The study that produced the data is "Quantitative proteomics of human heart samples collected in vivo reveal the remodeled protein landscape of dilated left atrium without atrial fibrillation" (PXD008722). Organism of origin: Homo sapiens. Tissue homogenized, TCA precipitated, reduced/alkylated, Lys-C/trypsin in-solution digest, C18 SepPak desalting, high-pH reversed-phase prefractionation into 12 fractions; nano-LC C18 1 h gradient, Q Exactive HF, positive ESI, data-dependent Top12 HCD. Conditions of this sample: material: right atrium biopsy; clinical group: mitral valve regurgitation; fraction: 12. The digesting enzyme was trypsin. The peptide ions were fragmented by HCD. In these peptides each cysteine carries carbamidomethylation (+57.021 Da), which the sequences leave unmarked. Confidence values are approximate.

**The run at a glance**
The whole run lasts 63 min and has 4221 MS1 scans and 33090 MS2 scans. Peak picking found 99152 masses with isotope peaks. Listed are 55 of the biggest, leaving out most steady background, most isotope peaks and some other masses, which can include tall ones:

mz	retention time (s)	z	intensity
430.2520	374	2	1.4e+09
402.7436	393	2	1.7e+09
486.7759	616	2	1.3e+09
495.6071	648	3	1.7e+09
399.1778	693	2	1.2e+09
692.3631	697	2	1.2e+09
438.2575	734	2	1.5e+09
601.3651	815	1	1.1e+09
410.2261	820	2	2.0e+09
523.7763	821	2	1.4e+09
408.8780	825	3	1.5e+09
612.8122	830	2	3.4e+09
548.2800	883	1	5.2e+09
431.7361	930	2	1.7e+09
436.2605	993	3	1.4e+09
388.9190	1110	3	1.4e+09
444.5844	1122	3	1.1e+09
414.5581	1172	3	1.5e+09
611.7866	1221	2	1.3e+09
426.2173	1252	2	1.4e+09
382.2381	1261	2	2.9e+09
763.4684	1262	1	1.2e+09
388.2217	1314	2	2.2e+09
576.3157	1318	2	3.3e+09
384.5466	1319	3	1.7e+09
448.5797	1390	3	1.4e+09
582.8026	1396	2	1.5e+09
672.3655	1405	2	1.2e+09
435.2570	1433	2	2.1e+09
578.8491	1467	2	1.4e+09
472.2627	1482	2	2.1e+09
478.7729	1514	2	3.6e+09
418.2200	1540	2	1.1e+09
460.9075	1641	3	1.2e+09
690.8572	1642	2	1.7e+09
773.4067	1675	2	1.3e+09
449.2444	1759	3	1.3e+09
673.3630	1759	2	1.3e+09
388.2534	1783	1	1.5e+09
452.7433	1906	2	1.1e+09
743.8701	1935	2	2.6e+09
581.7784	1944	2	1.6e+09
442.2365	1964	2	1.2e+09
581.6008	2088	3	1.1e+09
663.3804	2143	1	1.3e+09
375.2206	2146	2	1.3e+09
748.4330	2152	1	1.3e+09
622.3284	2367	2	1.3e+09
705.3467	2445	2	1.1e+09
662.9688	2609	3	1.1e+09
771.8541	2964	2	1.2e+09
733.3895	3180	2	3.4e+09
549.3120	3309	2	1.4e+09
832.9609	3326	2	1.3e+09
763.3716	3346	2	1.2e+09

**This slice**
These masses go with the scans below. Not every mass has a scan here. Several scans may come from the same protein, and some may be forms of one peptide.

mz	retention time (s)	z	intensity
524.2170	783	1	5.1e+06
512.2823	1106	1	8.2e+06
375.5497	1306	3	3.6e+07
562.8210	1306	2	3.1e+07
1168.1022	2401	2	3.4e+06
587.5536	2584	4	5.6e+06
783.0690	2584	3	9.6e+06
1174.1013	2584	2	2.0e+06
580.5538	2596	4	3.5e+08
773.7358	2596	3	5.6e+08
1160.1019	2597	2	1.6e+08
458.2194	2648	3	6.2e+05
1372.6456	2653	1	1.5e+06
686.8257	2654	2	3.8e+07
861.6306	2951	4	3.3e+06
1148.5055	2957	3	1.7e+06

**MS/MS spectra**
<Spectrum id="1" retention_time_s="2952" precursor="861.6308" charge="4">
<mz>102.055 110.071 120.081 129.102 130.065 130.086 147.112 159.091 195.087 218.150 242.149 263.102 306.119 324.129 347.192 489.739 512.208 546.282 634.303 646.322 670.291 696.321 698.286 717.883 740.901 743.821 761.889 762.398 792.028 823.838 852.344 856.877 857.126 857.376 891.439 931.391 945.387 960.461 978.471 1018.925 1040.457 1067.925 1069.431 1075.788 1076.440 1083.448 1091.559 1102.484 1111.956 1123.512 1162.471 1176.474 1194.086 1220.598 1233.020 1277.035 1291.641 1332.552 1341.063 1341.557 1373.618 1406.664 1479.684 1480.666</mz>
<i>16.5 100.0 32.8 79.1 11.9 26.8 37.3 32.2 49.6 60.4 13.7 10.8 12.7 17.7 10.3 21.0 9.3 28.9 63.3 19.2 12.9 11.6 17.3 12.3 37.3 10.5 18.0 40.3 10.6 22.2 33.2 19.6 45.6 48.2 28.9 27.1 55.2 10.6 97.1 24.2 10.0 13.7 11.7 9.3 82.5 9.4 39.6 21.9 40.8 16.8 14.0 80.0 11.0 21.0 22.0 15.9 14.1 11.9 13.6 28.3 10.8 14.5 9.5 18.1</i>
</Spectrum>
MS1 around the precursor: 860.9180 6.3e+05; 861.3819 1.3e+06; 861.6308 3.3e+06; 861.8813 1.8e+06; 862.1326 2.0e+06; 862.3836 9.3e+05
What each peak is:
147.112,y1 +K
218.150,y2 +A
347.192,y3 +E
634.303,y6 +GTE
762.398,y7 +K
891.439,y8 +E
978.471,y9 +S
489.739,y9^2
1091.559,y10 +L
546.282,y10^2
1220.598,y11 +E
1291.641,y12 +A
646.322,y12^2
1406.664,y13 +D
792.028,y20^3
1040.457,y26^3
1102.484,y28^3 +GE
195.087,b2 +HG
324.129,b3 +E
512.208,b5 +ST
698.286,b6 +W
1069.431,b9 +NQE
670.291,b11^2 +NR
743.821,b12^2 +F
823.838,b13^2 +C
852.344,b14^2 +G
945.387,b15^2 +W
1018.925,b16^2 +F
1076.440,b17^2 +D
1111.956,b18^2 +A
1176.474,b19^2 +E
1233.020,b20^2 +L
1341.063,b22^2 +SE
1075.788,b27^3
129.102,y1-18
130.086,y1-17
960.461,y9-18
306.119,b3-18
1067.925,b17-17^2
1332.552,b22-17^2
856.877,parent-18^4
857.126,parent-17^4
263.102,int. FD
102.055,immonium E
110.071,immonium H
120.081,immonium F
159.091,immonium W
857.376,parent-17^4 iso1
1341.557,b22^2 iso1
Possible peptides:
* HGESTWNQENRFCGWFDAELSEKGTEEAK isolated at M+1 | confident

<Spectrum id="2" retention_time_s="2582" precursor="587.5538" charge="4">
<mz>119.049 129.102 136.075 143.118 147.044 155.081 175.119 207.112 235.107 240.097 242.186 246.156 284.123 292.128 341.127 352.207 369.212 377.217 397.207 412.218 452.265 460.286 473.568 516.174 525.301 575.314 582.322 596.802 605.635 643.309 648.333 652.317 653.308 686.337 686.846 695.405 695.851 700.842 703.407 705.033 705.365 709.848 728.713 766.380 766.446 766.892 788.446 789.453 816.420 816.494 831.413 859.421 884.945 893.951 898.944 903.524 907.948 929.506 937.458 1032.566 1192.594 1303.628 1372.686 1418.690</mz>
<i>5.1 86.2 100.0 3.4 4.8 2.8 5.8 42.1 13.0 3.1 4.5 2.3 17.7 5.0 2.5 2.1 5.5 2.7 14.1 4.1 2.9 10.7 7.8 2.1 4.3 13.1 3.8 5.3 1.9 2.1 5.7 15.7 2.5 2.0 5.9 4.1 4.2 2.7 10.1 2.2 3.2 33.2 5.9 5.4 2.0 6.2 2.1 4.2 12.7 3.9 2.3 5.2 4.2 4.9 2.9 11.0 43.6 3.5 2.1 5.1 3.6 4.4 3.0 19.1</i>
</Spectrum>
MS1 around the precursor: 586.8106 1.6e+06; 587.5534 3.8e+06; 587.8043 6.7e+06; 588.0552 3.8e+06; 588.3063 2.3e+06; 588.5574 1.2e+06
What each peak is:
175.119,y1 +R
246.156,y2 +A
460.286,y4 +TI
575.314,y5 +D
703.407,y6 +K
352.207,y6^2
816.494,y7 +L
903.524,y8 +S
452.265,y8^2
1032.566,y9 +E
1192.594,y10 +C
596.802,y10^2
1418.690,y12 +PT[Formyl]
709.848,y12^2
473.568,y12^3
859.421,y15^2 +GEL
907.948,y16^2 +P
605.635,y16^3
648.333,y17^3 +K
705.033,y19^3 +GL
728.713,y20^3 +A
235.107,b2 +YA
292.128,b3 +G
816.420,b8
929.506,b9 +L
1303.628,y11-18
652.317,y11-18^2
700.842,y12-18^2
898.944,y16-18^2
207.112,a2
155.081,int. PG
242.186,int. LK
284.123,int. PGE
397.207,int. PGEL
412.218,int. KPGE
516.174,int. PT[Formyl]CE
136.075,immonium Y
705.365,y19^3 iso1
Possible peptides:
* YAGLKPGELPT[Formyl]CESLKDTIAR | probable

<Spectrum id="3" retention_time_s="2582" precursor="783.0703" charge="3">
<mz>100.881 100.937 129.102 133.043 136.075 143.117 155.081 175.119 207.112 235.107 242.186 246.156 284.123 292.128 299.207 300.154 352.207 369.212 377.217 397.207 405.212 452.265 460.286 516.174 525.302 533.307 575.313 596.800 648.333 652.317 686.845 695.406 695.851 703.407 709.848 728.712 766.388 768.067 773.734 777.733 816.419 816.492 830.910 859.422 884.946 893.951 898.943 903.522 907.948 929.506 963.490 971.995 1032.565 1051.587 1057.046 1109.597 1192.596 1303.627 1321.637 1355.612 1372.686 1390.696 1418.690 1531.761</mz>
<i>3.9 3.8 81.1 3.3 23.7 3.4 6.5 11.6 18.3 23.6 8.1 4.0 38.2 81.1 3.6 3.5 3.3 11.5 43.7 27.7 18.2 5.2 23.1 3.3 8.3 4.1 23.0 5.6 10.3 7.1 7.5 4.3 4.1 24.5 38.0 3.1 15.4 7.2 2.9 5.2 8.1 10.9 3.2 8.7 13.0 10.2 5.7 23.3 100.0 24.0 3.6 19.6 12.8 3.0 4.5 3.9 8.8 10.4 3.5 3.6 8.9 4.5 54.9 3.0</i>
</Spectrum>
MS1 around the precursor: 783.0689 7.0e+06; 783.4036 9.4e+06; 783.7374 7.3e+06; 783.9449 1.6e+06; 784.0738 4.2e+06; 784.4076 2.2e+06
The same neutral mass as scan 2, in a different charge state and at about the same time. The peaks in common include that scan's y9, y10, y10^2, y12, y12^2, y15^2, y16^2 and y20^3.
What each peak is:
175.119,y1 +R
246.156,y2 +A
460.286,y4 +TI
575.313,y5 +D
703.407,y6 +K
352.207,y6^2
816.492,y7 +L
903.522,y8 +S
452.265,y8^2
1032.565,y9 +E
1192.596,y10 +C
596.800,y10^2
1321.637,y11 +T[Formyl]
1418.690,y12 +P
709.848,y12^2
1531.761,y13 +L
766.388,y13^2
830.910,y14^2 +E
859.422,y15^2 +G
907.948,y16^2 +P
971.995,y17^2 +K
1057.046,y19^2 +GL
728.712,y20^3 +A
235.107,b2 +YA
292.128,b3 +G
405.212,b4 +L
533.307,b5 +K
816.419,b8 +PGE
929.506,b9 +L
1303.627,y11-18
652.317,y11-18^2
898.943,y16-18^2
963.490,y17-17^2
207.112,a2
377.217,a4
155.081,int. PG
242.186,int. LK
284.123,int. PGE
299.207,int. GLK
300.154,int. GEL
397.207,int. PGEL
516.174,int. PT[Formyl]CE
133.043,immonium C(cam)
136.075,immonium Y
Possible peptides:
* YAGLKPGELPT[Formyl]CESLKDTIAR | probable

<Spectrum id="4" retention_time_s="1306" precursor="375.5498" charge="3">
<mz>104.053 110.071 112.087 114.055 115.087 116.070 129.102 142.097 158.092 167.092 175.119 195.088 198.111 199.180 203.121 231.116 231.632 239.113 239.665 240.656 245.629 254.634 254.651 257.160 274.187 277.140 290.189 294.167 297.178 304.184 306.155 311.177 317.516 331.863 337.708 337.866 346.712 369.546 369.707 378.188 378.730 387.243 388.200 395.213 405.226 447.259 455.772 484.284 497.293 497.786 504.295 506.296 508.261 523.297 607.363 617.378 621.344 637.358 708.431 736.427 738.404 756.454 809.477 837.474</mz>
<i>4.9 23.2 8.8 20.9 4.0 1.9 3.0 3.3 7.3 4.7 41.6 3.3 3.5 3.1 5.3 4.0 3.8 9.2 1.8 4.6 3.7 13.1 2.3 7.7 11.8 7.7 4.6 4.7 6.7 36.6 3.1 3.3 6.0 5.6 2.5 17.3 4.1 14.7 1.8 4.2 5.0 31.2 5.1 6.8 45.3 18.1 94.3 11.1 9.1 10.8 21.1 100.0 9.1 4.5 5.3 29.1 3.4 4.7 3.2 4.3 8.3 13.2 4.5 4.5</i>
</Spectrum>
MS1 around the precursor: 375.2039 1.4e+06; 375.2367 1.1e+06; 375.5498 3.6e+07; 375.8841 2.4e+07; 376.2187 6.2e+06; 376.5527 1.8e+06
What each peak is:
175.119,y1 +R
274.187,y2 +V
405.226,y3 +M
504.295,y4 +V
617.378,y5 +L
387.243,y6^2 +R
455.772,y7^2 +H
304.184,y7^3
506.296,y8^2 +T
337.866,y8^3
114.055,b1 +[Acetyl]-A
508.261,b4 +THR
254.634,b4^2
621.344,b5 +L
311.177,b5^2
158.092,y1-17
257.160,y2-17
388.200,y3-17
756.454,y6-17
378.730,y6-17^2
447.259,y7-17^2
497.293,y8-18^2
497.786,y8-17^2
245.629,b4-18^2
369.546,parent-18^3
203.121,int. VM-28
231.116,int. VM
239.113,int. TH
294.167,int. HR
395.213,int. THR
104.053,immonium M
110.071,immonium H
112.087,immonium R-17
Possible peptides:
* [Acetyl]-ATHRLVMVR | confident

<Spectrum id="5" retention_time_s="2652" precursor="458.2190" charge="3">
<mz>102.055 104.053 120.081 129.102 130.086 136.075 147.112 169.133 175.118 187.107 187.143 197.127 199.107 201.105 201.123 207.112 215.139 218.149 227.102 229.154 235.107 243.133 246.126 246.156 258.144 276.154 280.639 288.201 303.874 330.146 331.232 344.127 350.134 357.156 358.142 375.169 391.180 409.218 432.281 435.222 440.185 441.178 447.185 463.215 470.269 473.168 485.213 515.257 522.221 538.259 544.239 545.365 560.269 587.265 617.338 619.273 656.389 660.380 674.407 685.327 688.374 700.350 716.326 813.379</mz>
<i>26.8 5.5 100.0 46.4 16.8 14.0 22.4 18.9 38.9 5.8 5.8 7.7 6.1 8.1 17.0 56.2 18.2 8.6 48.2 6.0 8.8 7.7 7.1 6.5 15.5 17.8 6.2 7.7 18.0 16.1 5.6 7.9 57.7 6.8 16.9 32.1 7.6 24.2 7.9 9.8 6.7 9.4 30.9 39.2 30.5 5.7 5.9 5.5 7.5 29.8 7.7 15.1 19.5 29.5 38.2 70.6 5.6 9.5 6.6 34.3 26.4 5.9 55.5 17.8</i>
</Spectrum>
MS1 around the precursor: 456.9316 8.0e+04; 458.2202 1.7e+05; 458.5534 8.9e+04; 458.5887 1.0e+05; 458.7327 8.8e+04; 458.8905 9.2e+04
What each peak is:
147.112,y1 +K
276.154,y2 +E
391.180,y3 +D
522.221,y4 +M
619.273,y5 +P
716.326,y6 +P
813.379,y7 +P
235.107,b2 +SF
350.134,b3 +D
463.215,b4 +I
560.269,b5 +P
129.102,y1-18
130.086,y1-17
258.144,y2-18
207.112,a2
435.222,a4
344.127,int. PMD
441.178,int. PPMD
473.168,int. PMDE
102.055,immonium E
104.053,immonium M
120.081,immonium F
Possible peptides:
* SFDIPPPPMDEK | confident

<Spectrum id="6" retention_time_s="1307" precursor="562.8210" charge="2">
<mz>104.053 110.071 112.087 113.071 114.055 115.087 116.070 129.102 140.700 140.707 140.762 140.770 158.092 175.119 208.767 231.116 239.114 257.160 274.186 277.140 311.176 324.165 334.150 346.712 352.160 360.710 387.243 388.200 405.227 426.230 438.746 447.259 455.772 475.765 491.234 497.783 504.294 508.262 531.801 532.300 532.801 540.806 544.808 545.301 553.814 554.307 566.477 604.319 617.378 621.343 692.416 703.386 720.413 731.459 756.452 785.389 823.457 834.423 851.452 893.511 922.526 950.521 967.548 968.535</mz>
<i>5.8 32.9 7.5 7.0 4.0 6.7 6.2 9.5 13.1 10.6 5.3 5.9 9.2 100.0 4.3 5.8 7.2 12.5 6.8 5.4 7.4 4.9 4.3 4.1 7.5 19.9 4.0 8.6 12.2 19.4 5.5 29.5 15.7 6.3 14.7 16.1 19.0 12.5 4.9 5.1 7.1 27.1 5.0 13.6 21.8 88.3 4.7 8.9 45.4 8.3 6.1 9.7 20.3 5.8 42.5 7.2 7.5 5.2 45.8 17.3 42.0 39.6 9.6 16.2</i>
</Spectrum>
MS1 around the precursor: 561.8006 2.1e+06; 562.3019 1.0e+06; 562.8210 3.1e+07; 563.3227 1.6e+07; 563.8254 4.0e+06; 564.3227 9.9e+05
Same neutral mass as scan 4, in a different charge state and at about the same time. Shared peaks include scan 4's b5^2, y1, y2, y3, y4, y5, y6^2 and y7^2.
What each peak is:
175.119,y1 +R
274.186,y2 +V
405.227,y3 +M
504.294,y4 +V
617.378,y5 +L
387.243,y6^2 +R
455.772,y7^2 +H
114.055,b1 +[Acetyl]-A
352.160,b3 +TH
508.262,b4 +R
621.343,b5 +L
311.176,b5^2
720.413,b6 +V
360.710,b6^2
851.452,b7 +M
426.230,b7^2
950.521,b8 +V
475.765,b8^2
158.092,y1-17
257.160,y2-17
388.200,y3-17
756.452,y6-17
893.511,y7-17
447.259,y7-17^2
497.783,y8-17^2
334.150,b3-18
491.234,b4-17
604.319,b5-17
703.386,b6-17
834.423,b7-17
324.165,a3
692.416,a6
823.457,a7
922.526,a8
553.814,parent-18^2
554.307,parent-17^2
231.116,int. VM
239.114,int. TH
104.053,immonium M
110.071,immonium H
112.087,immonium R-17
Possible peptides:
* [Acetyl]-ATHRLVMVR | confident

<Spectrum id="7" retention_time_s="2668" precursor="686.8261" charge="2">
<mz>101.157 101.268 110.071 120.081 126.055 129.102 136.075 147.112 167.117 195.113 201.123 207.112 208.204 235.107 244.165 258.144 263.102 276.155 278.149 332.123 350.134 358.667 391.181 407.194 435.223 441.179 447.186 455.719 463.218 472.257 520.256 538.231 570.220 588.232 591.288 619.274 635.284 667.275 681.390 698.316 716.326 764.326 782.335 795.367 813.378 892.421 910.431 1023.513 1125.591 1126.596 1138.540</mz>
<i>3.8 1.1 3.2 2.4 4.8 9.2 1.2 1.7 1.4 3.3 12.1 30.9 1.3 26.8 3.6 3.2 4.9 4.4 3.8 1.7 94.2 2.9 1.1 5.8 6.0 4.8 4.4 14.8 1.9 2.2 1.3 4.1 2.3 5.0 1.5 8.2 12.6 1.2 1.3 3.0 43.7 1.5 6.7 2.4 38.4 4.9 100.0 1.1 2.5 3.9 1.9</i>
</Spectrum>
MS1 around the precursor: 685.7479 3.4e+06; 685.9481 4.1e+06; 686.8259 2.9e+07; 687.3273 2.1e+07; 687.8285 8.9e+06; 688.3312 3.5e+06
Same neutral mass as scan 5, in a different charge state and at about the same time. Recurring here: scan 5's b3, b4, y1, y2, y3, y5, y6 and y7.
What each peak is:
147.112,y1 +K
276.155,y2 +E
391.181,y3 +D
619.274,y5 +PM
716.326,y6 +P
358.667,y6^2
813.378,y7 +P
407.194,y7^2
910.431,y8 +P
455.719,y8^2
1023.513,y9 +I
1138.540,y10 +D
235.107,b2 +SF
350.134,b3 +D
463.218,b4 +I
129.102,y1-18
258.144,y2-18
698.316,y6-18
795.367,y7-18
892.421,y8-18
332.123,b3-18
207.112,a2
435.223,a4
167.117,int. PP-28
195.113,int. PP
263.102,int. FD
441.179,int. PPMD
520.256,int. PPPPM
538.231,int. PPPMD
570.220,int. PPMDE
635.284,int. PPPPMD
667.275,int. PPPMDE
120.081,immonium F
Possible peptides:
* SFDIPPPPMDEK | confident

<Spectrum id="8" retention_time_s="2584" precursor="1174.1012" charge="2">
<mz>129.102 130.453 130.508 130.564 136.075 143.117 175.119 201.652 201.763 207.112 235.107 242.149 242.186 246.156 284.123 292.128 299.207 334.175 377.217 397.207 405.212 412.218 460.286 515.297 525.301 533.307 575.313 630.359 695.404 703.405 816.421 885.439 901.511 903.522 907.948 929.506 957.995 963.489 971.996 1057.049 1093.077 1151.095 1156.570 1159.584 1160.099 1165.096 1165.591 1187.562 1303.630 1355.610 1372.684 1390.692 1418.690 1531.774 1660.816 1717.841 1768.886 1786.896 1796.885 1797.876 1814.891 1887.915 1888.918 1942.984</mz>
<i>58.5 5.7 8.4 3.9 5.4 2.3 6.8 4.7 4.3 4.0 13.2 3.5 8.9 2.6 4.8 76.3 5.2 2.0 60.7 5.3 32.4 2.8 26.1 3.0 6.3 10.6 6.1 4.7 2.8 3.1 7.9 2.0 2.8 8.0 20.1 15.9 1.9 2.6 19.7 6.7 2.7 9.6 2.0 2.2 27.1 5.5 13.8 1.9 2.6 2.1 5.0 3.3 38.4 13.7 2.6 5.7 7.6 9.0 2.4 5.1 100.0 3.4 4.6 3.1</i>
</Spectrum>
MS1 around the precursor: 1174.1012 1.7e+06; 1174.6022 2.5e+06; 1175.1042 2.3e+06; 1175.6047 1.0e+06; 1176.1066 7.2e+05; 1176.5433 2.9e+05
The same neutral mass as scan 3, at another charge and at about the same time. The peaks in common include that scan's y5, y6, y8, y12, y13, y16^2, y17^2 and y19^2.
What each peak is:
175.119,y1 +R
246.156,y2 +A
460.286,y4 +TI
575.313,y5 +D
703.405,y6 +K
903.522,y8 +SL
1418.690,y12
1531.774,y13 +L
1660.816,y14 +E
1717.841,y15 +G
1814.891,y16 +P
907.948,y16^2
1942.984,y17 +K
971.996,y17^2
1057.049,y19^2 +GL
235.107,b2 +YA
292.128,b3 +G
405.212,b4 +L
533.307,b5 +K
630.359,b6 +P
816.421,b8 +GE
929.506,b9 +L
1887.915,b17
1303.630,y11-18
1796.885,y16-18
1797.876,y16-17
963.489,y17-17^2
515.297,b5-18
207.112,a2
377.217,a4
901.511,a9
1165.096,parent-18^2
1165.591,parent-17^2
242.149,int. AGL
242.186,int. LK
284.123,int. PGE
299.207,int. GLK
397.207,int. PGEL
412.218,int. KPGE
136.075,immonium Y
1888.918,b17 iso1
Possible peptides:
* YAGLKPGELPT[Formyl]CESLKDTIAR | probable

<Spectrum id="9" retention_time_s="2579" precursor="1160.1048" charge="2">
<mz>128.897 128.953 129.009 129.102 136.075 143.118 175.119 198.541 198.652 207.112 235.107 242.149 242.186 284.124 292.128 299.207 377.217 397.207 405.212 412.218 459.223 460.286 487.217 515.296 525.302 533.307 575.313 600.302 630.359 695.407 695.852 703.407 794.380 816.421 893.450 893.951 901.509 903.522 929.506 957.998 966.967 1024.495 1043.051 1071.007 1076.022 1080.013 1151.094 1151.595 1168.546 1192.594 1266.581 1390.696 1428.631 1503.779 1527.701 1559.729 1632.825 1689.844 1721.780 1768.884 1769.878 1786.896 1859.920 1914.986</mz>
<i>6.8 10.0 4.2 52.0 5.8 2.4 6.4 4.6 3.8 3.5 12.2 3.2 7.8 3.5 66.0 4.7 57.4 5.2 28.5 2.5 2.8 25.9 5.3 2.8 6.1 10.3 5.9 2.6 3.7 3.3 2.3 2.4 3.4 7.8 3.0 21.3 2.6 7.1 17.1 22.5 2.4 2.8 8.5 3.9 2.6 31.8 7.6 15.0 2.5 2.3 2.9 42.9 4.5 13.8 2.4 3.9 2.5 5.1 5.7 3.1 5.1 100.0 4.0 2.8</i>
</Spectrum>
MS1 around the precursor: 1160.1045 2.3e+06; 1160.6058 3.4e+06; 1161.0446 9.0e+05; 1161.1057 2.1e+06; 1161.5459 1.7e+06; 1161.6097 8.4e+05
Compared with scan 2, this peptide measures about 27.99 Da lighter. Shared peaks include that scan's b8, b9, y1, y4, y5, y6, y8 and y10. Moved by the same mass, divided by the ion's charge: scan 2's y12 to 1390.696, y12^2 to 695.852, y16^2 to 893.951.
What each peak is:
175.119,y1 +R
460.286,y4 +TIA
575.313,y5 +D
703.407,y6 +K
903.522,y8 +SL
1192.594,y10 +CE
1390.696,y12 +PT
695.852,y12^2
1503.779,y13 +L
1632.825,y14 +E
1689.844,y15 +G
1786.896,y16 +P
893.951,y16^2
1914.986,y17 +K
957.998,y17^2
1043.051,y19^2 +GL
235.107,b2 +YA
292.128,b3 +G
405.212,b4 +L
533.307,b5 +K
630.359,b6 +P
816.421,b8 +GE
929.506,b9 +L
1859.920,b17
1768.884,y16-18
1769.878,y16-17
515.296,b5-18
207.112,a2
377.217,a4
901.509,a9
1151.094,parent-18^2
1151.595,parent-17^2
242.149,int. AGL
242.186,int. LK
284.124,int. PGE
299.207,int. GLK
397.207,int. PGEL
412.218,int. KPGE
136.075,immonium Y
Possible peptides:
* YAGLKPGELPTCESLKDTIAR | confident

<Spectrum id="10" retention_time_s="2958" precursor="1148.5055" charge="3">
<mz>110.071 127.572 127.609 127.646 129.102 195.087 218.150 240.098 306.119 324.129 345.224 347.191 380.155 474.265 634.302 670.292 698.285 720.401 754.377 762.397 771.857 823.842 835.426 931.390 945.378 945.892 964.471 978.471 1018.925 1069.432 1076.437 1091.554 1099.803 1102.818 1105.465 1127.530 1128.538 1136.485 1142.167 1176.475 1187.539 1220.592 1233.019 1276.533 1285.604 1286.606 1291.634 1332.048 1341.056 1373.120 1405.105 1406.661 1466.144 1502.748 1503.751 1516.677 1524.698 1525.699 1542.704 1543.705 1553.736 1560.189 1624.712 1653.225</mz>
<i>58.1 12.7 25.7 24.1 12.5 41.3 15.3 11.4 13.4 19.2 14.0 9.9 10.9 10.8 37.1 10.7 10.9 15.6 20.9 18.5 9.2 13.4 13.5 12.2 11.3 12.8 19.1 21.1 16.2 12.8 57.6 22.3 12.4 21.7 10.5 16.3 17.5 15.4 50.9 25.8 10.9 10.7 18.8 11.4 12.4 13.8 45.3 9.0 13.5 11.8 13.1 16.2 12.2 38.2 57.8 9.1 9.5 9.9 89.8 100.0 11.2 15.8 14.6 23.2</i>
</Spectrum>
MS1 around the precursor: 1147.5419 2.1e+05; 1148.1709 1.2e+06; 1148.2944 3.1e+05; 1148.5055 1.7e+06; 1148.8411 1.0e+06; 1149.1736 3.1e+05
What each peak is:
218.150,y2 +AK
347.191,y3 +E
634.302,y6 +GTE
762.397,y7 +K
978.471,y9 +SE
1091.554,y10 +L
1220.592,y11 +E
1291.634,y12 +A
1406.661,y13 +D
1553.736,y14 +F
1187.539,y20^2
1373.120,y23^2 +NQE
1466.144,y24^2 +W
1516.677,y25^2 +T
1560.189,y26^2 +S
1624.712,y27^2 +E
1653.225,y28^2 +G
195.087,b2 +HG
324.129,b3 +E
698.285,b6 +STW
1069.432,b9 +NQE
670.292,b11^2 +NR
823.842,b13^2 +FC
1018.925,b16^2 +GWF
1076.437,b17^2 +D
1176.475,b19^2 +AE
1233.019,b20^2 +L
1276.533,b21^2 +S
1341.056,b22^2 +E
1405.105,b23^2 +K
129.102,y1-18
306.119,b3-18
1332.048,b22-18^2
1142.167,parent-18^3
110.071,immonium H
Possible peptides:
* HGESTWNQENRFCGWFDAELSEKGTEEAK isolated at M+1 | confident

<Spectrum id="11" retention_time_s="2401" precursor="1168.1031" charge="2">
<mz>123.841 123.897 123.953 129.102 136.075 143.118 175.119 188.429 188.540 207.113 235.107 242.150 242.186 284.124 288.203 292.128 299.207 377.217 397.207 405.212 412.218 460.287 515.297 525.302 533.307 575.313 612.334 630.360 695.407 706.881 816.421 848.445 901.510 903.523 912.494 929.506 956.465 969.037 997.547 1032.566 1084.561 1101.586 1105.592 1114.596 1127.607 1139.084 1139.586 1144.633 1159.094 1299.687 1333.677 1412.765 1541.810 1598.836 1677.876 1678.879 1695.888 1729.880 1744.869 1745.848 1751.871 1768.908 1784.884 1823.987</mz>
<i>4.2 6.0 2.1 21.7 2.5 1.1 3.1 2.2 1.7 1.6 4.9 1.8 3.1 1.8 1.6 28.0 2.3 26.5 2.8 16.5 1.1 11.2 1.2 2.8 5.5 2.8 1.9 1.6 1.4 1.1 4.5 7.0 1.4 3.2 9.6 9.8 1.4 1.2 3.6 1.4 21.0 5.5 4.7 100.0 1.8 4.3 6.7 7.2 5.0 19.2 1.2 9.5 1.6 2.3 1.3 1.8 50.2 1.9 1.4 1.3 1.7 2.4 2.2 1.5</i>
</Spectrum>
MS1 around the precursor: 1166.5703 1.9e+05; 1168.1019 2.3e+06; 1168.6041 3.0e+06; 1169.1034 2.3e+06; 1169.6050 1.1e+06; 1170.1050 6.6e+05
Against scan 9, this peptide measures about 16.00 Da heavier. Recurring here: that scan's b5, b6, b8, b9, y1, y4, y5 and y8.
What each peak is:
175.119,y1 +R
460.287,y4 +TIA
575.313,y5 +D
903.523,y8 +SLK
1032.566,y9 +E
235.107,b2 +YA
292.128,b3 +G
405.212,b4 +L
533.307,b5 +K
630.360,b6 +P
816.421,b8 +GE
929.506,b9 +L
1784.884,y16-18
515.297,b5-18
207.113,a2
377.217,a4
901.510,a9
1159.094,parent-18^2
242.150,int. AGL
284.124,int. PGE
299.207,int. GLK
397.207,int. PGEL
412.218,int. KPGE
136.075,immonium Y
Possible peptides:
* YAGLKPGELP[Oxidation]TCESLKDTIAR | likely

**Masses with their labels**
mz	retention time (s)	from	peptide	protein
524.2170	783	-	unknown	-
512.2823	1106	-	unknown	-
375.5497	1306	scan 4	[Acetyl]-ATHRLVMVR	PGAM2
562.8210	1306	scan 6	[Acetyl]-ATHRLVMVR	PGAM2
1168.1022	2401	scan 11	YAGLKPGELP[Oxidation]TCESLKDTIAR (uncertain)	PGAM2, if the peptide is right
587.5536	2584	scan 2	YAGLKPGELPT[Formyl]CESLKDTIAR	PGAM2
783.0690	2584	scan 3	YAGLKPGELPT[Formyl]CESLKDTIAR	PGAM2
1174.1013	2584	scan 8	YAGLKPGELPT[Formyl]CESLKDTIAR	PGAM2
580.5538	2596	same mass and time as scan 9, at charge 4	YAGLKPGELPTCESLKDTIAR	PGAM2
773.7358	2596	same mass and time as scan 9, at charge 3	YAGLKPGELPTCESLKDTIAR	PGAM2
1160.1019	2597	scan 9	YAGLKPGELPTCESLKDTIAR	PGAM2
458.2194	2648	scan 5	SFDIPPPPMDEK	PGAM2
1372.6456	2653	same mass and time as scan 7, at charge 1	SFDIPPPPMDEK	PGAM2
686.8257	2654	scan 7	SFDIPPPPMDEK	PGAM2
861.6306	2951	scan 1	HGESTWNQENRFCGWFDAELSEKGTEEAK isolated at M+1	PGAM2
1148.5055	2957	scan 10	HGESTWNQENRFCGWFDAELSEKGTEEAK isolated at M+1	PGAM2

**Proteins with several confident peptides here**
- Scans 1, 2, 3, 4, 5, 6, 7, 8, 9 and 10: 4 peptides of Phosphoglycerate mutase 2 (PGAM2, P15259). These scans cover residues 2-39, 118-129 and 142-162 of its 253 residues. Scan 11 may belong here too.